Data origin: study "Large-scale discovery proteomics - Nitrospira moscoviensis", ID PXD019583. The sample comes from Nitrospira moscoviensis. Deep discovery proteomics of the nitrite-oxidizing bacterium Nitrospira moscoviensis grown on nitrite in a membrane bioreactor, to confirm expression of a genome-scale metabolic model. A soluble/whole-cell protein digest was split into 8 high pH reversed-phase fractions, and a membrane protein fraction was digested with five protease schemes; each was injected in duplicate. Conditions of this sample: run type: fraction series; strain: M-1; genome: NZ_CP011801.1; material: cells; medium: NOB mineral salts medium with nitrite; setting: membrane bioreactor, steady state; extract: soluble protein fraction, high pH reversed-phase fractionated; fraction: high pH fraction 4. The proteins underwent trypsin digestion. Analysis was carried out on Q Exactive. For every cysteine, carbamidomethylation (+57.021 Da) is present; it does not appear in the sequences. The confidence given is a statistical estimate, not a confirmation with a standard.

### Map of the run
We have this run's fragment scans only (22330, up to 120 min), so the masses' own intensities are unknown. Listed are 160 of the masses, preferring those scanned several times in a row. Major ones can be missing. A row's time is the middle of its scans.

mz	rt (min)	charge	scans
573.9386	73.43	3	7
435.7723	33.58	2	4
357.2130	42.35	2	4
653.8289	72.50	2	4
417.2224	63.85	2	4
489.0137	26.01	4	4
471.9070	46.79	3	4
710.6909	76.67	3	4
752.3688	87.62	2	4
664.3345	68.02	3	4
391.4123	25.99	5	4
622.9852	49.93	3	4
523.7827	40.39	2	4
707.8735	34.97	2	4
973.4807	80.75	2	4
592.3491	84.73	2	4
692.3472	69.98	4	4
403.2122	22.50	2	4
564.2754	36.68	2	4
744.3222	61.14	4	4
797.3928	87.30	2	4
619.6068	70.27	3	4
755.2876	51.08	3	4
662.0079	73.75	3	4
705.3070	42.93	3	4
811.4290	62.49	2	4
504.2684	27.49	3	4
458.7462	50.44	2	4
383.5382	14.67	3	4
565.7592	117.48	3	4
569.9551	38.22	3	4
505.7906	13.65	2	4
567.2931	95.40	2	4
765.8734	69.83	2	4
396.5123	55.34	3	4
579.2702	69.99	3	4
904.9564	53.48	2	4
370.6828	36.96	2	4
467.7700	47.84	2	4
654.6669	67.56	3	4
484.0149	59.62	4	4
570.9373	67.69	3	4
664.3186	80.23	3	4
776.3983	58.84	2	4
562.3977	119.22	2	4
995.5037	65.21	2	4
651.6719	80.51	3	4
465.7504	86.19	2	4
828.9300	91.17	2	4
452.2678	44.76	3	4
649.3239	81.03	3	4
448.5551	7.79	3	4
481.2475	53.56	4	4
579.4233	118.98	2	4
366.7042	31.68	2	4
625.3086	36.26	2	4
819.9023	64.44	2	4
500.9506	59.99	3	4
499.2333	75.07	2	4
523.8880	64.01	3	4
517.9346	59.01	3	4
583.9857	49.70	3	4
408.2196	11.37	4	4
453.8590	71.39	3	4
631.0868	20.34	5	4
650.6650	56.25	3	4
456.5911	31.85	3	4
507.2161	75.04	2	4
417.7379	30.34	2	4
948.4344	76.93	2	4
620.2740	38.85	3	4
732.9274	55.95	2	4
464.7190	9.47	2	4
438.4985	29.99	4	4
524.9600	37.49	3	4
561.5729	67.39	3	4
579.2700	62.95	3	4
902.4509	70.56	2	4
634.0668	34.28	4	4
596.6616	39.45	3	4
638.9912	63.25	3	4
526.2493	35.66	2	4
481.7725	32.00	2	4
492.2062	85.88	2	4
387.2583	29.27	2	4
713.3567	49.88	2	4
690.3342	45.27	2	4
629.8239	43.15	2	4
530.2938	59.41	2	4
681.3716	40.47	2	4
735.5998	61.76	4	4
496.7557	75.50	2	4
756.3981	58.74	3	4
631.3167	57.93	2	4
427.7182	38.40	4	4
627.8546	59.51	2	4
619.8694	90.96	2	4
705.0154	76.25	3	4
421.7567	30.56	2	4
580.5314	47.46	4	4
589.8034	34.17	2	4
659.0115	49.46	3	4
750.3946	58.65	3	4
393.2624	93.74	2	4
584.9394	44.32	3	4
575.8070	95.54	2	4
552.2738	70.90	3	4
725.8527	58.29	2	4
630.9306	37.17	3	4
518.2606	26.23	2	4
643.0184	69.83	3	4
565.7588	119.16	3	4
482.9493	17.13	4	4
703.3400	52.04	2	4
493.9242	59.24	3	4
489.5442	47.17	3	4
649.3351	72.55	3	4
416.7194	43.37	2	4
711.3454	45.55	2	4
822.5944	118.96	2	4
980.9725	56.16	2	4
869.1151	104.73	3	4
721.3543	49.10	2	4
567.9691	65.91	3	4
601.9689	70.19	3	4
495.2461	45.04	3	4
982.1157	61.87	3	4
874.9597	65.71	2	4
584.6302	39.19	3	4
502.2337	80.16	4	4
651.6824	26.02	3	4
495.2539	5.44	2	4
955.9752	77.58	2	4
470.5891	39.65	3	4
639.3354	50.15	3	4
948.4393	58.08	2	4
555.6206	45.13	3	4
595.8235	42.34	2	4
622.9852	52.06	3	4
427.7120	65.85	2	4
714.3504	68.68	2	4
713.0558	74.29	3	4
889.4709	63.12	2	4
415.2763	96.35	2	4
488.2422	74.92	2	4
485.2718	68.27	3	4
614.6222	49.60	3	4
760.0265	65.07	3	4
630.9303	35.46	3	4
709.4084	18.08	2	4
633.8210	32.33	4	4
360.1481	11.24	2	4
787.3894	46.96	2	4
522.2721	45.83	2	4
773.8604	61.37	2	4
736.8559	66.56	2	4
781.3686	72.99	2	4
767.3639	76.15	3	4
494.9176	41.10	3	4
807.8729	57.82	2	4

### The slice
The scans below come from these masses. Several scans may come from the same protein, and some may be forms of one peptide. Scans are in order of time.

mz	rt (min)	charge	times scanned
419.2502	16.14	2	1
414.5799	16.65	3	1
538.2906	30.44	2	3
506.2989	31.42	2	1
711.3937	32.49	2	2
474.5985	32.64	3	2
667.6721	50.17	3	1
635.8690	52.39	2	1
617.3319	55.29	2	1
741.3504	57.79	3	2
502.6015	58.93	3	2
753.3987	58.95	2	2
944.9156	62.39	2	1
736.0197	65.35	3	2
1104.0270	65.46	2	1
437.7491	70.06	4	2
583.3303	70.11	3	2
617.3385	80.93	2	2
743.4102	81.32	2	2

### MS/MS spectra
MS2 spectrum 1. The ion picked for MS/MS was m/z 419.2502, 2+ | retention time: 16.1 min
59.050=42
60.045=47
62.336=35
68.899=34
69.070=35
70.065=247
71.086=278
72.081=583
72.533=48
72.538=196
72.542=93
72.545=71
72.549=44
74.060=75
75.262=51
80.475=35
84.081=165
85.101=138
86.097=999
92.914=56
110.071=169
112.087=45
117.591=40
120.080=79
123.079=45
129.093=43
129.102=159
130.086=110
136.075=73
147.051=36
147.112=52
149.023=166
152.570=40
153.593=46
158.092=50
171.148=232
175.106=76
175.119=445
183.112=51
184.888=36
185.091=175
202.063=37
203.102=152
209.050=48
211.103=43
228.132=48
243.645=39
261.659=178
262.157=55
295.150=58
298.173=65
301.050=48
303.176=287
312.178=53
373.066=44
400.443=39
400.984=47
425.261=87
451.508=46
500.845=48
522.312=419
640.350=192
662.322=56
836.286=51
Proposed sequence: TTIPLHR
Certainty: firm
Other candidates: none close
Protein: Biotin carboxylase (accC, A0A0K2GCB2)
Identified fragments:
59.050=42 n/a
60.045=47 n/a
62.336=35 n/a
68.899=34 n/a
69.070=35 n/a
70.065=247 immonium P
71.086=278 n/a
72.081=583 n/a
72.533=48 n/a
72.538=196 n/a
72.542=93 n/a
72.545=71 n/a
72.549=44 n/a
74.060=75 a1
75.262=51 n/a
80.475=35 n/a
84.081=165 n/a
85.101=138 n/a
86.097=999 immonium L/I
92.914=56 n/a
110.071=169 immonium H
112.087=45 immonium R-NH3
117.591=40 n/a
120.080=79 n/a
123.079=45 n/a
129.093=43 n/a
129.102=159 n/a
130.086=110 n/a
136.075=73 n/a
147.051=36 n/a
147.112=52 n/a
149.023=166 n/a
152.570=40 n/a
153.593=46 n/a
158.092=50 y1-NH3
171.148=232 n/a
175.106=76 a2
175.119=445 y1
183.112=51 n/a
184.888=36 n/a
185.091=175 b2-H2O
202.063=37 n/a
203.102=152 b2
209.050=48 n/a
211.103=43 n/a
228.132=48 n/a
243.645=39 n/a
261.659=178 y4++
262.157=55 n/a
295.150=58 y2-NH3
298.173=65 b3-H2O
301.050=48 n/a
303.176=287 n/a
312.178=53 y2
373.066=44 n/a
400.443=39 n/a
400.984=47 n/a
425.261=87 y3
451.508=46 n/a
500.845=48 n/a
522.312=419 y4
640.350=192 n/a
662.322=56 n/a
836.286=51 n/a

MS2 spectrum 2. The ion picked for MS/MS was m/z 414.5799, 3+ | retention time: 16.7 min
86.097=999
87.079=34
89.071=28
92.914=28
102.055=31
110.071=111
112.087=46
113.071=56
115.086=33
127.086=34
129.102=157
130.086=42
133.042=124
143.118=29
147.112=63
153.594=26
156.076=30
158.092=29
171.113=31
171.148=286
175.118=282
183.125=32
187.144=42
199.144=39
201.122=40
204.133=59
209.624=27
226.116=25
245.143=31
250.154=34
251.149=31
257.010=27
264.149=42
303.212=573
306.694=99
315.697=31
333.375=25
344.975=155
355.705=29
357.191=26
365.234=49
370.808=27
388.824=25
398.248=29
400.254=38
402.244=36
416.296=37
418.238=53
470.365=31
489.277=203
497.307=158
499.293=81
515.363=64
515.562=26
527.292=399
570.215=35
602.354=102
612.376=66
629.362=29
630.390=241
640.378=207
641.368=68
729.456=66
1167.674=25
Proposed sequence: LRQELLADKR
Certainty: firm
Other candidates: none close
Protein: peptidylprolyl isomerase (NITMOv2_4628, A0A0K2GJH1)
Identified fragments:
86.097=999 immonium L/I
87.079=34 n/a
89.071=28 n/a
92.914=28 n/a
102.055=31 immonium E
110.071=111 n/a
112.087=46 immonium R-NH3
113.071=56 n/a
115.086=33 n/a
127.086=34 b2-NH3++
129.102=157 n/a
130.086=42 n/a
133.042=124 n/a
143.118=29 n/a
147.112=63 n/a
153.594=26 n/a
156.076=30 n/a
158.092=29 y1-NH3
171.113=31 n/a
171.148=286 n/a
175.118=282 y1
183.125=32 n/a
187.144=42 n/a
199.144=39 n/a
201.122=40 n/a
204.133=59 n/a
209.624=27 y3++
226.116=25 n/a
245.143=31 y4++
250.154=34 n/a
251.149=31 n/a
257.010=27 n/a
264.149=42 b4++
303.212=573 y2
306.694=99 n/a
315.697=31 n/a
333.375=25 n/a
344.975=155 n/a
355.705=29 n/a
357.191=26 n/a
365.234=49 n/a
370.808=27 n/a
388.824=25 n/a
398.248=29 b3
400.254=38 n/a
402.244=36 n/a
416.296=37 n/a
418.238=53 y3
470.365=31 n/a
489.277=203 y4
497.307=158 n/a
499.293=81 a4
515.363=64 n/a
515.562=26 n/a
527.292=399 b4
570.215=35 n/a
602.354=102 y5
612.376=66 a5
629.362=29 n/a
630.390=241 n/a
640.378=207 b5
641.368=68 n/a
729.456=66 n/a
1167.674=25 n/a
Probably co-isolated: VVDVLKR (2+), giving b2 (199.144) | y3 (416.296) | y4 (515.363) | y5 (630.390) | y6 (729.456)

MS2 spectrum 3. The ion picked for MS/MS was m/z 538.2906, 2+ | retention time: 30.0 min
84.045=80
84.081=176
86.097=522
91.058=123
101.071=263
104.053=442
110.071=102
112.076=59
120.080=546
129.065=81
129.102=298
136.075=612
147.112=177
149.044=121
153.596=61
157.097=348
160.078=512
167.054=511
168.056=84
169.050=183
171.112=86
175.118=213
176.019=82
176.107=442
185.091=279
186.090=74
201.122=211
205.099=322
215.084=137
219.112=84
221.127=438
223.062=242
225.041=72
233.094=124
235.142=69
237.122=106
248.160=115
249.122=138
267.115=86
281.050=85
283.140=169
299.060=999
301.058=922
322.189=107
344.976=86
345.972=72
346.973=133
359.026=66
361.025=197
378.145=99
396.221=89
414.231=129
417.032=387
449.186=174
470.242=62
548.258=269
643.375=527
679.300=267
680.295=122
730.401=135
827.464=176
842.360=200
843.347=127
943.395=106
Proposed sequence: FTPSPGQITK
Certainty: firm
Other candidates: none close
Protein: Biotin carboxylase (accC, A0A0K2GCB2)
Identified fragments:
84.045=80 immonium Q-NH3
84.081=176 immonium K-NH3
86.097=522 immonium L/I
91.058=123 n/a
101.071=263 immonium Q
104.053=442 n/a
110.071=102 n/a
112.076=59 n/a
120.080=546 immonium F
129.065=81 n/a
129.102=298 y1-H2O
136.075=612 n/a
147.112=177 y1
149.044=121 n/a
153.596=61 n/a
157.097=348 n/a
160.078=512 n/a
167.054=511 n/a
168.056=84 n/a
169.050=183 n/a
171.112=86 n/a
175.118=213 n/a
176.019=82 n/a
176.107=442 n/a
185.091=279 n/a
186.090=74 n/a
201.122=211 n/a
205.099=322 n/a
215.084=137 n/a
219.112=84 n/a
221.127=438 a2
223.062=242 n/a
225.041=72 n/a
233.094=124 n/a
235.142=69 n/a
237.122=106 n/a
248.160=115 y2
249.122=138 b2
267.115=86 n/a
281.050=85 n/a
283.140=169 internal PGQ
299.060=999 n/a
301.058=922 n/a
322.189=107 y6++
344.976=86 n/a
345.972=72 n/a
346.973=133 n/a
359.026=66 n/a
361.025=197 n/a
378.145=99 n/a
396.221=89 internal PGQI
414.231=129 y8++
417.032=387 n/a
449.186=174 n/a
470.242=62 n/a
548.258=269 n/a
643.375=527 y6
679.300=267 n/a
680.295=122 n/a
730.401=135 y7
827.464=176 y8
842.360=200 n/a
843.347=127 n/a
943.395=106 n/a

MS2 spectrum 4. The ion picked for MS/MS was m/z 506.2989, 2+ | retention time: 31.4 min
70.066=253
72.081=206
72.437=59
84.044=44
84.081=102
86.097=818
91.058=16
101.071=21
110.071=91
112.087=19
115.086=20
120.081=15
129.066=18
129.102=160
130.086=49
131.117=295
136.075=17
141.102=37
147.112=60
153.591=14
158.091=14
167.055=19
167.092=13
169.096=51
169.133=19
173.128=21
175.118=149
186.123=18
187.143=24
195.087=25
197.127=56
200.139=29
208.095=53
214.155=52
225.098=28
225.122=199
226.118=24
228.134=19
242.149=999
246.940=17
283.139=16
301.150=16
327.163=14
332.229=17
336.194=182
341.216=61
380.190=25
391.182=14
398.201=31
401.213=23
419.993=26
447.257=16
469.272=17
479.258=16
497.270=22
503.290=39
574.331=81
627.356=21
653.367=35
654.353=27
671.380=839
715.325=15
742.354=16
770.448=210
Proposed sequence: LQVPAGTAVR
Certainty: firm
Other candidates: none close
Protein: Urease subunit beta (ureB, A0A0K2G9Q4)
Identified fragments:
70.066=253 immonium P
72.081=206 immonium V
72.437=59 n/a
84.044=44 immonium Q-NH3
84.081=102 n/a
86.097=818 immonium L/I
91.058=16 n/a
101.071=21 immonium Q
110.071=91 n/a
112.087=19 immonium R-NH3
115.086=20 n/a
120.081=15 n/a
129.066=18 internal AG
129.102=160 n/a
130.086=49 n/a
131.117=295 n/a
136.075=17 n/a
141.102=37 internal PA-CO
147.112=60 n/a
153.591=14 n/a
158.091=14 y1-NH3
167.055=19 n/a
167.092=13 n/a
169.096=51 internal PA
169.133=19 internal VP-CO
173.128=21 n/a
175.118=149 y1
186.123=18 n/a
187.143=24 n/a
195.087=25 n/a
197.127=56 internal VP
200.139=29 internal QV-CO
208.095=53 n/a
214.155=52 a2
225.098=28 n/a
225.122=199 b2-NH3
226.118=24 internal PAG
228.134=19 internal QV
242.149=999 b2
246.940=17 n/a
283.139=16 n/a
301.150=16 internal AGTA
327.163=14 internal PAGT
332.229=17 n/a
336.194=182 y7++
341.216=61 b3
380.190=25 n/a
391.182=14 n/a
398.201=31 internal PAGTA
401.213=23 n/a
419.993=26 n/a
447.257=16 n/a
469.272=17 n/a
479.258=16 n/a
497.270=22 internal PAGTAV
503.290=39 y5
574.331=81 y6
627.356=21 n/a
653.367=35 y7-H2O
654.353=27 y7-NH3
671.380=839 y7
715.325=15 n/a
742.354=16 n/a
770.448=210 y8

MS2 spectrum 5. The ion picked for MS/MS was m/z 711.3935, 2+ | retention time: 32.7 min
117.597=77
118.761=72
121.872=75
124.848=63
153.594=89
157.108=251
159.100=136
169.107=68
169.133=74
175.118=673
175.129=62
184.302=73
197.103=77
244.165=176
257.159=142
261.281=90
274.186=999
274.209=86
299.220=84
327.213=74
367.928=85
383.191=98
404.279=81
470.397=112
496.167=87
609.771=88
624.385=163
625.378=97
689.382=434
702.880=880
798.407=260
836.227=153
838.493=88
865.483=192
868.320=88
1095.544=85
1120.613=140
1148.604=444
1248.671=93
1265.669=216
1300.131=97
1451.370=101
Proposed sequence: RGLPVTPGSPGEVR
Certainty: good
Other candidates: none close
Protein: Biotin carboxylase (accC, A0A0K2GCB2)
Identified fragments:
117.597=77 n/a
118.761=72 n/a
121.872=75 n/a
124.848=63 n/a
153.594=89 n/a
157.108=251 y1-H2O
159.100=136 n/a
169.107=68 n/a
169.133=74 n/a
175.118=673 y1
175.129=62 n/a
184.302=73 n/a
197.103=77 b2-NH3
244.165=176 n/a
257.159=142 y2-NH3
261.281=90 n/a
274.186=999 y2
274.209=86 n/a
299.220=84 a3
327.213=74 b3
367.928=85 n/a
383.191=98 internal PGEV
404.279=81 n/a
470.397=112 n/a
496.167=87 n/a
609.771=88 n/a
624.385=163 b6
625.378=97 n/a
689.382=434 n/a
702.880=880 precursor-NH3++
798.407=260 y8
836.227=153 n/a
838.493=88 n/a
865.483=192 b9
868.320=88 n/a
1095.544=85 n/a
1120.613=140 a12
1148.604=444 b12
1248.671=93 n/a
1265.669=216 y13
1300.131=97 n/a
1451.370=101 n/a

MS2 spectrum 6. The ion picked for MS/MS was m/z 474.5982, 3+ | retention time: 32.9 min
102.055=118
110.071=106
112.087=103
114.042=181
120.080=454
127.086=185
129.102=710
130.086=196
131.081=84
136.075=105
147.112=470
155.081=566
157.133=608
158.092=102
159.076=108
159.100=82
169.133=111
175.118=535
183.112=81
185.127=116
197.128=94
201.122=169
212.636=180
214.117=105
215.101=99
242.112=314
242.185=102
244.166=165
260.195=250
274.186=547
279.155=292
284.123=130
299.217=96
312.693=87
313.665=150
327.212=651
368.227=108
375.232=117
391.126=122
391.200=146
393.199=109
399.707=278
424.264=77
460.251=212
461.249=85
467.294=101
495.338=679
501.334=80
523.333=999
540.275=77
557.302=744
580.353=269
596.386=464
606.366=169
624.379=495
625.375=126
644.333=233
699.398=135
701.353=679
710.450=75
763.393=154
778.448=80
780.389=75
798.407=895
The same neutral mass as scan 5, in a different charge state and at about the same time. Recurring here: scan 5's b3, b6, y1, y2 and y8.
Proposed sequence: RGLPVTPGSPGEVR
Certainty: firm
Other candidates: none close
Protein: Biotin carboxylase (accC, A0A0K2GCB2)
Identified fragments:
102.055=118 immonium E
110.071=106 n/a
112.087=103 immonium R-NH3
114.042=181 n/a
120.080=454 n/a
127.086=185 internal PG-CO
129.102=710 n/a
130.086=196 n/a
131.081=84 n/a
136.075=105 n/a
147.112=470 n/a
155.081=566 internal PG
157.133=608 n/a
158.092=102 y1-NH3
159.076=108 n/a
159.100=82 n/a
169.133=111 internal PV-CO
175.118=535 y1
183.112=81 internal VT-H2O
185.127=116 n/a
197.128=94 internal PV
201.122=169 internal VT
212.636=180 b4++
214.117=105 n/a
215.101=99 n/a
242.112=314 internal PGS
242.185=102 n/a
244.166=165 n/a
260.195=250 n/a
274.186=547 y2
279.155=292 y5++
284.123=130 internal PGE
299.217=96 a3
312.693=87 b6++
313.665=150 y6-H2O++
327.212=651 b3
368.227=108 n/a
375.232=117 n/a
391.126=122 n/a
391.200=146 n/a
393.199=109 n/a
399.707=278 y8++
424.264=77 b4
460.251=212 y4
461.249=85 n/a
467.294=101 n/a
495.338=679 a5
501.334=80 n/a
523.333=999 b5
540.275=77 y5-NH3
557.302=744 y5
580.353=269 n/a
596.386=464 a6
606.366=169 b6-H2O
624.379=495 b6
625.375=126 n/a
644.333=233 y6
699.398=135 n/a
701.353=679 y7
710.450=75 n/a
763.393=154 n/a
778.448=80 b8
780.389=75 y8-H2O
798.407=895 y8

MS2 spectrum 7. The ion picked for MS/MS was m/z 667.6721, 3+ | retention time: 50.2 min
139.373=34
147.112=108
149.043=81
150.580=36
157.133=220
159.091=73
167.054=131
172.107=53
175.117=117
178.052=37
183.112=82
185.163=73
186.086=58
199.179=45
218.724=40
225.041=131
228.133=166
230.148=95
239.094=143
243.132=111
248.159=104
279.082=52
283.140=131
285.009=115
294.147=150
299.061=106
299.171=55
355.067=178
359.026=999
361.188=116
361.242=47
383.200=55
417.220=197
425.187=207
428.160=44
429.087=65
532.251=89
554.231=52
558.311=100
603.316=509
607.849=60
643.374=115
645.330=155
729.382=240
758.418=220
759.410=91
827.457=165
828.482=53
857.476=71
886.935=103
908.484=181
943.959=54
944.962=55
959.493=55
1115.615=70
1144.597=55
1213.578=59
Proposed sequence: INAEDPERFTPSPGQITK at M+1
Certainty: firm
Other candidates: none close
Protein: Biotin carboxylase (accC, A0A0K2GCB2)
Identified fragments:
139.373=34 n/a
147.112=108 y1
149.043=81 n/a
150.580=36 n/a
157.133=220 n/a
159.091=73 n/a
167.054=131 n/a
172.107=53 n/a
175.117=117 n/a
178.052=37 n/a
183.112=82 n/a
185.163=73 n/a
186.086=58 n/a
199.179=45 n/a
218.724=40 n/a
225.041=131 n/a
228.133=166 b2
230.148=95 y2-H2O
239.094=143 n/a
243.132=111 n/a
248.159=104 y2
279.082=52 n/a
283.140=131 n/a
285.009=115 n/a
294.147=150 n/a
299.061=106 n/a
299.171=55 b3
355.067=178 n/a
359.026=999 n/a
361.188=116 n/a
361.242=47 y3
383.200=55 n/a
417.220=197 n/a
425.187=207 n/a
428.160=44 n/a
429.087=65 n/a
532.251=89 n/a
554.231=52 n/a
558.311=100 n/a
603.316=509 n/a
607.849=60 n/a
643.374=115 y6
645.330=155 n/a
729.382=240 y13++
758.418=220 n/a
759.410=91 n/a
827.457=165 y8
828.482=53 n/a
857.476=71 n/a
886.935=103 y16++
908.484=181 n/a
943.959=54 y17++
944.962=55 n/a
959.493=55 n/a
1115.615=70 n/a
1144.597=55 n/a
1213.578=59 n/a

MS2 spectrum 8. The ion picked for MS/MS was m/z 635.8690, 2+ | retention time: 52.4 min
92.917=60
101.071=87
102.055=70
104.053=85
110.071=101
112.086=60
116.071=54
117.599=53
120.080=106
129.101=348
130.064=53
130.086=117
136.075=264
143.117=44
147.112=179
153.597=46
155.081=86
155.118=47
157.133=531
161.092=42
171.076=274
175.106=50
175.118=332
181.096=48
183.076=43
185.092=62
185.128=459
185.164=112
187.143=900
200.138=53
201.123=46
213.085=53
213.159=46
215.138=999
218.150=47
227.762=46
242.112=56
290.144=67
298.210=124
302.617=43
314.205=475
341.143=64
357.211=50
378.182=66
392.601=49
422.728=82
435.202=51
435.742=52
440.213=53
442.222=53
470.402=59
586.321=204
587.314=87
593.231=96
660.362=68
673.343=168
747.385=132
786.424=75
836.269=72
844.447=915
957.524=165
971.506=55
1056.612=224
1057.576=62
Proposed sequence: TIVLPSSAVVER
Certainty: firm
Other candidates: none close
Protein: RND-type efflux transporter, membrane-fusion protein (NITMOv2_3977, A0A0K2GHE9)
Identified fragments:
92.917=60 n/a
101.071=87 n/a
102.055=70 immonium E
104.053=85 n/a
110.071=101 n/a
112.086=60 immonium R-NH3
116.071=54 n/a
117.599=53 n/a
120.080=106 n/a
129.101=348 n/a
130.064=53 n/a
130.086=117 n/a
136.075=264 n/a
143.117=44 n/a
147.112=179 n/a
153.597=46 n/a
155.081=86 n/a
155.118=47 n/a
157.133=531 n/a
161.092=42 n/a
171.076=274 n/a
175.106=50 n/a
175.118=332 y1
181.096=48 n/a
183.076=43 n/a
185.092=62 internal PS
185.128=459 n/a
185.164=112 internal IV-CO
187.143=900 a2
200.138=53 n/a
201.123=46 n/a
213.085=53 n/a
213.159=46 internal IV
215.138=999 b2
218.150=47 n/a
227.762=46 n/a
242.112=56 n/a
290.144=67 n/a
298.210=124 n/a
302.617=43 n/a
314.205=475 b3
341.143=64 n/a
357.211=50 internal SAVV
378.182=66 n/a
392.601=49 n/a
422.728=82 y8++
435.202=51 n/a
435.742=52 n/a
440.213=53 n/a
442.222=53 n/a
470.402=59 n/a
586.321=204 n/a
587.314=87 n/a
593.231=96 n/a
660.362=68 y6
673.343=168 n/a
747.385=132 y7
786.424=75 n/a
836.269=72 n/a
844.447=915 y8
957.524=165 y9
971.506=55 n/a
1056.612=224 y10
1057.576=62 n/a

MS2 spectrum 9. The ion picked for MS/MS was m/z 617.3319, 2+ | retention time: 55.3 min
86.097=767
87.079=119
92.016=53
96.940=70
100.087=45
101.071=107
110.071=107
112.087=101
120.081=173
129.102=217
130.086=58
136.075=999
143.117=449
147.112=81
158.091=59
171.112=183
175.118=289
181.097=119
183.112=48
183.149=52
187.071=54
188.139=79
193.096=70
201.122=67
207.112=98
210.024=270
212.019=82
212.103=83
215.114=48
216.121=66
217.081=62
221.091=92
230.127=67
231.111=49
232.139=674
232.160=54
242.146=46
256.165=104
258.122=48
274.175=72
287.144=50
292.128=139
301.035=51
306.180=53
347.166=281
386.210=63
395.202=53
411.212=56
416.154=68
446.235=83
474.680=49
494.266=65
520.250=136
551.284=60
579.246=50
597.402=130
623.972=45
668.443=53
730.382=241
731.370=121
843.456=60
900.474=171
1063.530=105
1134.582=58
Proposed sequence: VAYGINGLVN(deam)GR
Certainty: firm
Other candidates: none close
Protein: Urease subunit beta (ureB, A0A0K2G9Q4)
Identified fragments:
86.097=767 immonium L/I
87.079=119 n/a
92.016=53 n/a
96.940=70 n/a
100.087=45 n/a
101.071=107 n/a
110.071=107 n/a
112.087=101 immonium R-NH3
120.081=173 n/a
129.102=217 n/a
130.086=58 n/a
136.075=999 immonium Y
143.117=449 a2
147.112=81 n/a
158.091=59 y1-NH3
171.112=183 b2
175.118=289 y1
181.097=119 n/a
183.112=48 n/a
183.149=52 n/a
187.071=54 n/a
188.139=79 n/a
193.096=70 internal YG-CO
201.122=67 n/a
207.112=98 n/a
210.024=270 n/a
212.019=82 n/a
212.103=83 n/a
215.114=48 y2-NH3
216.121=66 n/a
217.081=62 n/a
221.091=92 internal YG
230.127=67 n/a
231.111=49 n/a
232.139=674 y2
232.160=54 n/a
242.146=46 n/a
256.165=104 n/a
258.122=48 n/a
274.175=72 n/a
287.144=50 n/a
292.128=139 internal AYG
301.035=51 n/a
306.180=53 a3
347.166=281 y3
386.210=63 n/a
395.202=53 n/a
411.212=56 n/a
416.154=68 n/a
446.235=83 y4
474.680=49 n/a
494.266=65 n/a
520.250=136 n/a
551.284=60 n/a
579.246=50 n/a
597.402=130 n/a
623.972=45 n/a
668.443=53 n/a
730.382=241 y7
731.370=121 n/a
843.456=60 y8
900.474=171 y9
1063.530=105 n/a
1134.582=58 y11

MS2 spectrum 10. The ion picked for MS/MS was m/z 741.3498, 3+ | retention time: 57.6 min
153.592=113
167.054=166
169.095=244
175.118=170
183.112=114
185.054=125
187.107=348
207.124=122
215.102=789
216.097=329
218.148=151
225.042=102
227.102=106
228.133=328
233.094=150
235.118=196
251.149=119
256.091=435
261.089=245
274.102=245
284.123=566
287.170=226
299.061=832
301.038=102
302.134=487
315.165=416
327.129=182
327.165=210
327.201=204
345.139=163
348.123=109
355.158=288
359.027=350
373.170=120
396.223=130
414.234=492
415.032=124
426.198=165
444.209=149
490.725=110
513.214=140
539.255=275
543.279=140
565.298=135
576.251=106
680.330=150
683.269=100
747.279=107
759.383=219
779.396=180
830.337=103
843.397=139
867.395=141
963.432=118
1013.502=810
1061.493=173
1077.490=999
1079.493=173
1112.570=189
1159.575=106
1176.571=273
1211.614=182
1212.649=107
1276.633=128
Proposed sequence: VDSAMESGAVVVPHYDSM(ox)IAK
Certainty: firm
Other candidates: none close
Protein: Biotin carboxylase (accC, A0A0K2GCB2)
Identified fragments:
153.592=113 n/a
167.054=166 n/a
169.095=244 n/a
175.118=170 n/a
183.112=114 n/a
185.054=125 n/a
187.107=348 a2
207.124=122 n/a
215.102=789 b2
216.097=329 internal SGA
218.148=151 y2
225.042=102 n/a
227.102=106 n/a
228.133=328 internal GAV
233.094=150 n/a
235.118=196 n/a
251.149=119 n/a
256.091=435 internal DSA-H2O
261.089=245 n/a
274.102=245 internal DSA
284.123=566 b3-H2O
287.170=226 n/a
299.061=832 n/a
301.038=102 n/a
302.134=487 b3
315.165=416 internal SGAV
327.129=182 n/a
327.165=210 n/a
327.201=204 internal GAVV
345.139=163 internal ESGA
348.123=109 internal MES
355.158=288 b4-H2O
359.027=350 n/a
373.170=120 b4
396.223=130 n/a
414.234=492 n/a
415.032=124 n/a
426.198=165 n/a
444.209=149 n/a
490.725=110 y8++
513.214=140 n/a
539.255=275 y9++
543.279=140 n/a
565.298=135 y5
576.251=106 n/a
680.330=150 y6
683.269=100 n/a
747.279=107 internal PHYDSM(ox)
759.383=219 n/a
779.396=180 y7-CH4SO
830.337=103 b9-H2O
843.397=139 y7
867.395=141 n/a
963.432=118 y8-NH3
1013.502=810 y9-CH4SO
1061.493=173 n/a
1077.490=999 y9
1079.493=173 n/a
1112.570=189 y10-CH4SO
1159.575=106 n/a
1176.571=273 y10
1211.614=182 n/a
1212.649=107 n/a
1276.633=128 n/a

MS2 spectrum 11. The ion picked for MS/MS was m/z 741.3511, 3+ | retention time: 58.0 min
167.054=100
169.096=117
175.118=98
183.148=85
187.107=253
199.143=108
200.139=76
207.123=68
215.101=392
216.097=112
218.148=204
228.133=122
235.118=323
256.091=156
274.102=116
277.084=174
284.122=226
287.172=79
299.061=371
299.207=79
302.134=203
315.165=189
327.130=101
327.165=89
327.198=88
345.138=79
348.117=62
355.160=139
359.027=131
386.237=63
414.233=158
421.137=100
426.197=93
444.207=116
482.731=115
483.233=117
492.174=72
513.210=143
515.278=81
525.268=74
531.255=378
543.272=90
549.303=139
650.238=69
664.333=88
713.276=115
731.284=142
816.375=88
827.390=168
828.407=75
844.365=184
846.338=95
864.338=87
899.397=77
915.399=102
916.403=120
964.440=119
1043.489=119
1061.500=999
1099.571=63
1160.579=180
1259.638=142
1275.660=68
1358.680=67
The same precursor as scan 10 and at about the same time. A modification may sit on another residue here, which would move the fragments between the two sites. Shared peaks include scan 10's b2, b3 and y2.
Proposed sequence: VDSAM(ox)ESGAVVVPHYDSMIAK
Certainty: firm
Other candidates: none close
Protein: Biotin carboxylase (accC, A0A0K2GCB2)
Identified fragments:
167.054=100 n/a
169.096=117 n/a
175.118=98 n/a
183.148=85 n/a
187.107=253 a2
199.143=108 internal VV
200.139=76 y2-H2O
207.123=68 internal PH-CO
215.101=392 b2
216.097=112 internal SGA
218.148=204 y2
228.133=122 internal GAV
235.118=323 internal PH
256.091=156 internal DSA-H2O
274.102=116 internal DSA
277.084=174 internal M(ox)E
284.122=226 b3-H2O
287.172=79 n/a
299.061=371 n/a
299.207=79 n/a
302.134=203 b3
315.165=189 internal SGAV
327.130=101 n/a
327.165=89 n/a
327.198=88 internal GAVV
345.138=79 internal ESGA
348.117=62 internal AM(ox)E
355.160=139 b4-H2O
359.027=131 n/a
386.237=63 n/a
414.233=158 n/a
421.137=100 internal DSAM(ox)
426.197=93 n/a
444.207=116 n/a
482.731=115 y8++
483.233=117 y8++ 13C
492.174=72 n/a
513.210=143 internal PHYD
515.278=81 n/a
525.268=74 n/a
531.255=378 y9++
543.272=90 n/a
549.303=139 y5
650.238=69 n/a
664.333=88 y6
713.276=115 n/a
731.284=142 n/a
816.375=88 n/a
827.390=168 y7
828.407=75 n/a
844.365=184 n/a
846.338=95 b9-H2O
864.338=87 b9
899.397=77 n/a
915.399=102 n/a
916.403=120 n/a
964.440=119 y8
1043.489=119 y9-H2O
1061.500=999 y9
1099.571=63 n/a
1160.579=180 y10
1259.638=142 y11
1275.660=68 n/a
1358.680=67 n/a

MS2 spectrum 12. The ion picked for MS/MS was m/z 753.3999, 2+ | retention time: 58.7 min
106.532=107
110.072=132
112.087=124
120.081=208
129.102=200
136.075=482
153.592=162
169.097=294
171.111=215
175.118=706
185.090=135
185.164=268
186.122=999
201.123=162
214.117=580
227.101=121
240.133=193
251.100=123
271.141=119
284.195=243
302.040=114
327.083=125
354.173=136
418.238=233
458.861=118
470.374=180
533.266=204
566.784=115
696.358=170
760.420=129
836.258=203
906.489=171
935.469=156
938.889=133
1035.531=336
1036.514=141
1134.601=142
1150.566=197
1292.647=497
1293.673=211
Proposed sequence: NVGTVEFLLDKDR
Certainty: firm
Other candidates: none close
Protein: Biotin carboxylase (accC, A0A0K2GCB2)
Identified fragments:
106.532=107 n/a
110.072=132 n/a
112.087=124 immonium R-NH3
120.081=208 immonium F
129.102=200 n/a
136.075=482 n/a
153.592=162 n/a
169.097=294 n/a
171.111=215 n/a
175.118=706 y1
185.090=135 n/a
185.164=268 n/a
186.122=999 a2
201.123=162 internal TV
214.117=580 b2
227.101=121 n/a
240.133=193 n/a
251.100=123 n/a
271.141=119 b3
284.195=243 n/a
302.040=114 n/a
327.083=125 n/a
354.173=136 b4-H2O
418.238=233 y3
458.861=118 n/a
470.374=180 n/a
533.266=204 y4
566.784=115 n/a
696.358=170 n/a
760.420=129 n/a
836.258=203 n/a
906.489=171 y7
935.469=156 n/a
938.889=133 n/a
1035.531=336 y8
1036.514=141 n/a
1134.601=142 y9
1150.566=197 n/a
1292.647=497 n/a
1293.673=211 n/a

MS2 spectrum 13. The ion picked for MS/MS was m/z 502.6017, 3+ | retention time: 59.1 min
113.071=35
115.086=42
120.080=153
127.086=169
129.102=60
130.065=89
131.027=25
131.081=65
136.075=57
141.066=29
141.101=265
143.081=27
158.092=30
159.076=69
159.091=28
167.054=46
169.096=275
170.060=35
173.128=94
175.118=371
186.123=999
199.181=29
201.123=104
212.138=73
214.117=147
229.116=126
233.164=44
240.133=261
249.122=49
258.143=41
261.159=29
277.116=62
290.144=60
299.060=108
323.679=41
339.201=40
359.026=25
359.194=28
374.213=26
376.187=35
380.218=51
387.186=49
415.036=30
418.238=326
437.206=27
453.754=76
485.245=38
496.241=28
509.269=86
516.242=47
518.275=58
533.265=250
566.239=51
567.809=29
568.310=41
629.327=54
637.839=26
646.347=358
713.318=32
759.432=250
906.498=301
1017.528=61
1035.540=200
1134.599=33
The same neutral mass as scan 12, in a different charge state and at about the same time. Recurring here: scan 12's b2, y1, y3, y4, y7, y8 and y9.
Proposed sequence: NVGTVEFLLDKDR
Certainty: firm
Other candidates: none close
Protein: Biotin carboxylase (accC, A0A0K2GCB2)
Identified fragments:
113.071=35 n/a
115.086=42 n/a
120.080=153 immonium F
127.086=169 n/a
129.102=60 n/a
130.065=89 n/a
131.027=25 n/a
131.081=65 internal GT-CO
136.075=57 n/a
141.066=29 internal GT-H2O
141.101=265 n/a
143.081=27 n/a
158.092=30 y1-NH3
159.076=69 internal GT
159.091=28 n/a
167.054=46 n/a
169.096=275 n/a
170.060=35 n/a
173.128=94 internal TV-CO
175.118=371 y1
186.123=999 a2
199.181=29 n/a
201.123=104 internal TV
212.138=73 n/a
214.117=147 b2
229.116=126 internal VE
233.164=44 internal FL-CO
240.133=261 internal VGT-H2O
249.122=49 internal EF-CO
258.143=41 internal VGT
261.159=29 internal FL
277.116=62 internal EF
290.144=60 y2
299.060=108 n/a
323.679=41 y5++
339.201=40 n/a
359.026=25 n/a
359.194=28 n/a
374.213=26 n/a
376.187=35 internal VEF
380.218=51 y6++
387.186=49 internal GTVE
415.036=30 n/a
418.238=326 y3
437.206=27 n/a
453.754=76 y7++
485.245=38 n/a
496.241=28 n/a
509.269=86 y8-H2O++
516.242=47 y4-NH3
518.275=58 y8++
533.265=250 y4
566.239=51 n/a
567.809=29 y9++
568.310=41 n/a
629.327=54 y5-NH3
637.839=26 y11-H2O++
646.347=358 y5
713.318=32 n/a
759.432=250 y6
906.498=301 y7
1017.528=61 y8-H2O
1035.540=200 y8
1134.599=33 y9

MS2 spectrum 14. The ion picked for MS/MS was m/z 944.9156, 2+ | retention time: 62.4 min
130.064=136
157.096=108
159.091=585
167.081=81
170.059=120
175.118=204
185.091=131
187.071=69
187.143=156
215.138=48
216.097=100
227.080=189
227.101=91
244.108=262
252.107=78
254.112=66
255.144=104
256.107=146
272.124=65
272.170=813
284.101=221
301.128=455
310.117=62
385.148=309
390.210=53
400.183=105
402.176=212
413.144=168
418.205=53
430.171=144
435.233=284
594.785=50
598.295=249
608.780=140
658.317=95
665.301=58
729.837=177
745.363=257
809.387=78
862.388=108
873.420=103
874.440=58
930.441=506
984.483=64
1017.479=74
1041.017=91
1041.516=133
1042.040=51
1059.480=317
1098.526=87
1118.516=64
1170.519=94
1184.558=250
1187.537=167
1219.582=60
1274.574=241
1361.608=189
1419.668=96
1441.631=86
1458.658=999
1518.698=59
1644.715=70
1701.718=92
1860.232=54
Proposed sequence: unknown
A peptide near this m/z would explain some peaks: WGGEPSSQEGQFYYPR (2+), giving y1 (175.118) | b2 (244.108) | y2 (272.170) | b3 (301.128) | b4 (430.171) | y3 (435.233) | y4 (598.295) | y5 (745.363) | y6 (873.420) | y7 (930.441) | y10 (1274.574) | y11 (1361.608) | y12 (1458.658)

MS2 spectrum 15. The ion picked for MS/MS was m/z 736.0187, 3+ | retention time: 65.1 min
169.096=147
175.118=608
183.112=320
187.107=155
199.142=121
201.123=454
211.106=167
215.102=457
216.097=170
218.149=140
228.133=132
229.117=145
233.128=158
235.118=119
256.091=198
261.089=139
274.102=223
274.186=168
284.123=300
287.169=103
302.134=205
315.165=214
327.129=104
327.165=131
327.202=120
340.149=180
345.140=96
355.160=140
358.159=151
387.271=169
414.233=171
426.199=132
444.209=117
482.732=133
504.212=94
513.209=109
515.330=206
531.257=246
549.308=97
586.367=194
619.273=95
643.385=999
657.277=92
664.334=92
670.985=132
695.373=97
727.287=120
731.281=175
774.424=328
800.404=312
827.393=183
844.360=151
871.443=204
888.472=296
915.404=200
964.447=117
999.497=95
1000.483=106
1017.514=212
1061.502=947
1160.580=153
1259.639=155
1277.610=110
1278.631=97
Compared with scan 10, the neutral mass is about 15.99 Da lighter. The peaks in common include that scan's b2, b3 and y2. Shifted by that mass, divided by the ion's charge: scan 10's y5 to 549.308, y6 to 664.334, y7 to 827.393, y8++ to 482.732, y9 to 1061.502.
Proposed sequence: VDSAMESGAVVVPHYDSMIAK
Certainty: firm
Other candidates: none close
Protein: Biotin carboxylase (accC, A0A0K2GCB2)
Identified fragments:
169.096=147 n/a
175.118=608 n/a
183.112=320 n/a
187.107=155 a2
199.142=121 n/a
201.123=454 y2-NH3
211.106=167 n/a
215.102=457 b2
216.097=170 internal SGA
218.149=140 y2
228.133=132 internal GAV
229.117=145 n/a
233.128=158 n/a
235.118=119 n/a
256.091=198 internal DSA-H2O
261.089=139 n/a
274.102=223 internal DSA
274.186=168 n/a
284.123=300 b3-H2O
287.169=103 n/a
302.134=205 b3
315.165=214 internal SGAV
327.129=104 n/a
327.165=131 n/a
327.202=120 internal GAVV
340.149=180 n/a
345.140=96 internal ESGA
355.160=140 b4-H2O
358.159=151 n/a
387.271=169 n/a
414.233=171 n/a
426.199=132 n/a
444.209=117 n/a
482.732=133 y8++
504.212=94 b5
513.209=109 internal PHYD
515.330=206 n/a
531.257=246 y9++
549.308=97 y5
586.367=194 n/a
619.273=95 n/a
643.385=999 n/a
657.277=92 n/a
664.334=92 y6
670.985=132 n/a
695.373=97 n/a
727.287=120 n/a
731.281=175 internal PHYDSM
774.424=328 n/a
800.404=312 n/a
827.393=183 y7
844.360=151 n/a
871.443=204 n/a
888.472=296 n/a
915.404=200 n/a
964.447=117 y8
999.497=95 n/a
1000.483=106 n/a
1017.514=212 n/a
1061.502=947 y9
1160.580=153 y10
1259.639=155 y11
1277.610=110 n/a
1278.631=97 n/a

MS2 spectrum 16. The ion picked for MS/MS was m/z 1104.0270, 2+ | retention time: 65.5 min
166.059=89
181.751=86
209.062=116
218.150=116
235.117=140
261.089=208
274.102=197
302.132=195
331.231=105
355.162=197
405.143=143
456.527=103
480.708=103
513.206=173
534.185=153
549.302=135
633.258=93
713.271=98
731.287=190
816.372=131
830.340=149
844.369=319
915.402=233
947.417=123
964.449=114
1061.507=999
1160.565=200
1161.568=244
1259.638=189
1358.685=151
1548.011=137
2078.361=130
Proposed sequence: VDSAMESGAVVVPHYDSMIAK at M+1
Certainty: good
Other candidates: none close
Protein: Biotin carboxylase (accC, A0A0K2GCB2)
Identified fragments:
166.059=89 n/a
181.751=86 n/a
209.062=116 n/a
218.150=116 y2
235.117=140 internal PH
261.089=208 internal ME
274.102=197 internal DSA
302.132=195 b3
331.231=105 y3
355.162=197 b4-H2O
405.143=143 internal DSAM
456.527=103 n/a
480.708=103 n/a
513.206=173 internal PHYD
534.185=153 n/a
549.302=135 y5
633.258=93 b6
713.271=98 n/a
731.287=190 n/a
816.372=131 n/a
830.340=149 b9-H2O
844.369=319 n/a
915.402=233 n/a
947.417=123 b10
964.449=114 y8
1061.507=999 y9
1160.565=200 y10
1161.568=244 y10 13C
1259.638=189 y11
1358.685=151 y12
1548.011=137 n/a
2078.361=130 n/a

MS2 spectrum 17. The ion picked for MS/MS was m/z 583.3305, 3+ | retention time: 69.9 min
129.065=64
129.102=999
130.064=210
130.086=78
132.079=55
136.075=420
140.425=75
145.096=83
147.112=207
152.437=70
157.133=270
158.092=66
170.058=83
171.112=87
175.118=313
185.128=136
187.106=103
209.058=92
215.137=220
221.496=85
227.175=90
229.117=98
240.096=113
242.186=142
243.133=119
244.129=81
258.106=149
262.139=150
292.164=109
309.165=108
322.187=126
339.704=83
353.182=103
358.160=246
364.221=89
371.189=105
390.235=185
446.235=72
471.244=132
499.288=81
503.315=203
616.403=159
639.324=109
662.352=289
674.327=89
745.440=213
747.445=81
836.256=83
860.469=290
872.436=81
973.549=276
Proposed sequence: YKEQLILDELLKDK
Certainty: firm
Other candidates: none close
Protein: peptidylprolyl isomerase (NITMOv2_4628, A0A0K2GJH1)
Identified fragments:
129.065=64 n/a
129.102=999 y1-H2O
130.064=210 n/a
130.086=78 y1-NH3
132.079=55 n/a
136.075=420 immonium Y
140.425=75 n/a
145.096=83 n/a
147.112=207 y1
152.437=70 n/a
157.133=270 n/a
158.092=66 n/a
170.058=83 n/a
171.112=87 n/a
175.118=313 n/a
185.128=136 n/a
187.106=103 y3-NH3++
209.058=92 n/a
215.137=220 n/a
221.496=85 n/a
227.175=90 n/a
229.117=98 n/a
240.096=113 n/a
242.186=142 n/a
243.133=119 n/a
244.129=81 y2-H2O
258.106=149 n/a
262.139=150 y2
292.164=109 b2
309.165=108 n/a
322.187=126 n/a
339.704=83 n/a
353.182=103 internal EQL-H2O
358.160=246 internal LDE
364.221=89 y6-H2O++
371.189=105 internal EQL
390.235=185 y3
446.235=72 n/a
471.244=132 internal ILDE
499.288=81 internal KEQL
503.315=203 y4
616.403=159 y5
639.324=109 n/a
662.352=289 b5
674.327=89 n/a
745.440=213 y6
747.445=81 n/a
836.256=83 n/a
860.469=290 y7
872.436=81 n/a
973.549=276 y8

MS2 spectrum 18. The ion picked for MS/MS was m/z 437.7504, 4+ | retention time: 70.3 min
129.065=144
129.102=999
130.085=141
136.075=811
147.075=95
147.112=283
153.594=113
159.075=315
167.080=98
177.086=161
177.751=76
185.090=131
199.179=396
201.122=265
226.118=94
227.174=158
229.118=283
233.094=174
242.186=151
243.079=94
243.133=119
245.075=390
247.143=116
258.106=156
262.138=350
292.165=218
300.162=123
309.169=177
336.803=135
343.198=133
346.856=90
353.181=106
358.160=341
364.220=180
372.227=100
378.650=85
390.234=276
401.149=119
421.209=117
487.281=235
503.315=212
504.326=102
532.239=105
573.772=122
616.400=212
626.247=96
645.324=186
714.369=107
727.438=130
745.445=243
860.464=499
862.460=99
The same neutral mass as scan 17, at another charge and at about the same time. Recurring here: that scan's b2, y1, y2, y3, y4, y5, y6 and y7.
Proposed sequence: YKEQLILDELLKDK
Certainty: firm
Other candidates: none close
Protein: peptidylprolyl isomerase (NITMOv2_4628, A0A0K2GJH1)
Identified fragments:
129.065=144 n/a
129.102=999 y1-H2O
130.085=141 y1-NH3
136.075=811 immonium Y
147.075=95 n/a
147.112=283 y1
153.594=113 n/a
159.075=315 n/a
167.080=98 n/a
177.086=161 n/a
177.751=76 n/a
185.090=131 n/a
199.179=396 internal LI-CO
201.122=265 internal LD-CO
226.118=94 n/a
227.174=158 internal LI
229.118=283 internal LD
233.094=174 n/a
242.186=151 internal LK
243.079=94 n/a
243.133=119 internal EL
245.075=390 internal DE
247.143=116 n/a
258.106=156 internal EQ
262.138=350 y2
292.165=218 b2
300.162=123 n/a
309.169=177 n/a
336.803=135 n/a
343.198=133 n/a
346.856=90 n/a
353.181=106 n/a
358.160=341 internal LDE
364.220=180 y6-H2O++
372.227=100 y3-H2O
378.650=85 n/a
390.234=276 y3
401.149=119 n/a
421.209=117 b3
487.281=235 y8++
503.315=212 y4
504.326=102 n/a
532.239=105 b4-NH3
573.772=122 n/a
616.400=212 y5
626.247=96 n/a
645.324=186 b5-NH3
714.369=107 n/a
727.438=130 y6-H2O
745.445=243 y6
860.464=499 y7
862.460=99 n/a

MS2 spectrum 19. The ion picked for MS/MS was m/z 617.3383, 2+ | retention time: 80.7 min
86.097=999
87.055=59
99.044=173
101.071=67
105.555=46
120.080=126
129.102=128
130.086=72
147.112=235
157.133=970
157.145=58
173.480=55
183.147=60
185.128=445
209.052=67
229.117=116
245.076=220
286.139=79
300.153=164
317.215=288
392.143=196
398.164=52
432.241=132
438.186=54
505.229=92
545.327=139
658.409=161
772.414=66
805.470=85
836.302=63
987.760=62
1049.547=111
Proposed sequence: ALDEFIIDGIK
Certainty: firm
Other candidates: none close
Protein: Biotin carboxylase (accC, A0A0K2GCB2)
Identified fragments:
86.097=999 immonium L/I
87.055=59 n/a
99.044=173 n/a
101.071=67 n/a
105.555=46 n/a
120.080=126 immonium F
129.102=128 y1-H2O
130.086=72 y1-NH3
147.112=235 y1
157.133=970 a2
157.145=58 n/a
173.480=55 n/a
183.147=60 n/a
185.128=445 b2
209.052=67 n/a
229.117=116 internal LD
245.076=220 internal DE
286.139=79 internal IDG
300.153=164 b3
317.215=288 y3
392.143=196 internal DEF
398.164=52 n/a
432.241=132 y4
438.186=54 n/a
505.229=92 internal LDEF
545.327=139 y5
658.409=161 y6
772.414=66 n/a
805.470=85 y7
836.302=63 n/a
987.760=62 n/a
1049.547=111 y9

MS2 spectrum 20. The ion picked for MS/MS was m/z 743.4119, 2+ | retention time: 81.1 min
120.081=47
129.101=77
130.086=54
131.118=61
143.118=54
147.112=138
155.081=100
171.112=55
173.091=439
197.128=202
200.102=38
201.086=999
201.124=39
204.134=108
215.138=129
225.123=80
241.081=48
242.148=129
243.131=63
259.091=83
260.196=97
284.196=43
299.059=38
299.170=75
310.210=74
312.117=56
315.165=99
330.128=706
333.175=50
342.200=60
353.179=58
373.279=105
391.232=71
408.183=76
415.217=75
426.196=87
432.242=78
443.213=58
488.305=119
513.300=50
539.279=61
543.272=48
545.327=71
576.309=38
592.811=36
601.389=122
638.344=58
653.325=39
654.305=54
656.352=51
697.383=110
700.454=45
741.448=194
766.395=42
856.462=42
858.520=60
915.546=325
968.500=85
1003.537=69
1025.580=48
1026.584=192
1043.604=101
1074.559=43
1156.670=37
Proposed sequence: AEEIQGGTVLDLLK
Certainty: firm
Other candidates: none close
Protein: Putative Thiamine biosynthesis protein ThiS (NITMOv2_2396, A0A0K2GCX3)
Identified fragments:
120.081=47 n/a
129.101=77 y1-H2O
130.086=54 y1-NH3
131.118=61 n/a
143.118=54 n/a
147.112=138 y1
155.081=100 n/a
171.112=55 n/a
173.091=439 a2
197.128=202 n/a
200.102=38 n/a
201.086=999 b2
201.124=39 internal TV
204.134=108 n/a
215.138=129 internal EI-CO
225.123=80 internal EI-H2O
241.081=48 internal EE-H2O
242.148=129 internal IQ
243.131=63 internal EI
259.091=83 internal EE
260.196=97 y2
284.196=43 n/a
299.059=38 n/a
299.170=75 internal IQG
310.210=74 n/a
312.117=56 b3-H2O
315.165=99 internal GGTV
330.128=706 b3
333.175=50 n/a
342.200=60 internal LDL
353.179=58 n/a
373.279=105 y3
391.232=71 n/a
408.183=76 n/a
415.217=75 a4
426.196=87 n/a
432.242=78 n/a
443.213=58 b4
488.305=119 y4
513.300=50 y10-H2O++
539.279=61 n/a
543.272=48 n/a
545.327=71 n/a
576.309=38 n/a
592.811=36 n/a
601.389=122 y5
638.344=58 n/a
653.325=39 n/a
654.305=54 n/a
656.352=51 n/a
697.383=110 n/a
700.454=45 y6
741.448=194 n/a
766.395=42 n/a
856.462=42 n/a
858.520=60 y8
915.546=325 y9
968.500=85 n/a
1003.537=69 n/a
1025.580=48 n/a
1026.584=192 y10-NH3
1043.604=101 y10
1074.559=43 n/a
1156.670=37 n/a
Probably co-isolated: LGIQAFDPVLVEGK (2+), giving b2 (171.112) | y2 (204.134) | b3 (284.196) | y3 (333.175) | y4 (432.242) | y5 (545.327) | y7 (741.448) | y9 (1003.537)

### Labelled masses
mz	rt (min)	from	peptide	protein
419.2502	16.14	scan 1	TTIPLHR	accC
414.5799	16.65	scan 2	LRQELLADKR	peptidylprolyl isomerase (A0A0K2GJH1)
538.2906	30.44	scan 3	FTPSPGQITK	accC
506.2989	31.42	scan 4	LQVPAGTAVR	ureB
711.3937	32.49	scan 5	RGLPVTPGSPGEVR	accC
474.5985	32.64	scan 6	RGLPVTPGSPGEVR	accC
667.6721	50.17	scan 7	INAEDPERFTPSPGQITK at M+1	accC
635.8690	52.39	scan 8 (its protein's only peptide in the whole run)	TIVLPSSAVVER	RND-type efflux transporter, membrane-fusion protein (A0A0K2GHE9) (rests on one peptide)
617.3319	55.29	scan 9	VAYGINGLVN(deam)GR	ureB
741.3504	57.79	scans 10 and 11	VDSAM(ox)ESGAVVVPHYDSMIAK	accC
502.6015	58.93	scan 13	NVGTVEFLLDKDR	accC
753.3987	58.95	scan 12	NVGTVEFLLDKDR	accC
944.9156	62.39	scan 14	unknown	-
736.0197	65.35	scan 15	VDSAMESGAVVVPHYDSMIAK	accC
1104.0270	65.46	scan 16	VDSAMESGAVVVPHYDSMIAK at M+1	accC
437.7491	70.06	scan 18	YKEQLILDELLKDK	peptidylprolyl isomerase (A0A0K2GJH1)
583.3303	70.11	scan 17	YKEQLILDELLKDK	peptidylprolyl isomerase (A0A0K2GJH1)
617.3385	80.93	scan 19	ALDEFIIDGIK	accC
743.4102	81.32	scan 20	AEEIQGGTVLDLLK	Putative Thiamine biosynthesis protein ThiS (A0A0K2GCX3)

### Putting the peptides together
- Scans 1, 3, 5, 6, 7, 10, 11, 12, 13, 15, 16 and 19: 7 peptides of Biotin carboxylase (accC, A0A0K2GCB2). These scans cover residues 126-139, 270-282, 339-356, 367-387 and 405-422 of its 446 residues.
- Scans 2, 17 and 18: 2 peptides of peptidylprolyl isomerase (NITMOv2_4628, A0A0K2GJH1). These scans cover residues 105-118 and 250-259 of its 292 residues.
- Scans 4 and 9: 2 peptides of Urease subunit beta (ureB, A0A0K2G9Q4). These scans cover residues 91-100 and 119-130 of its 164 residues.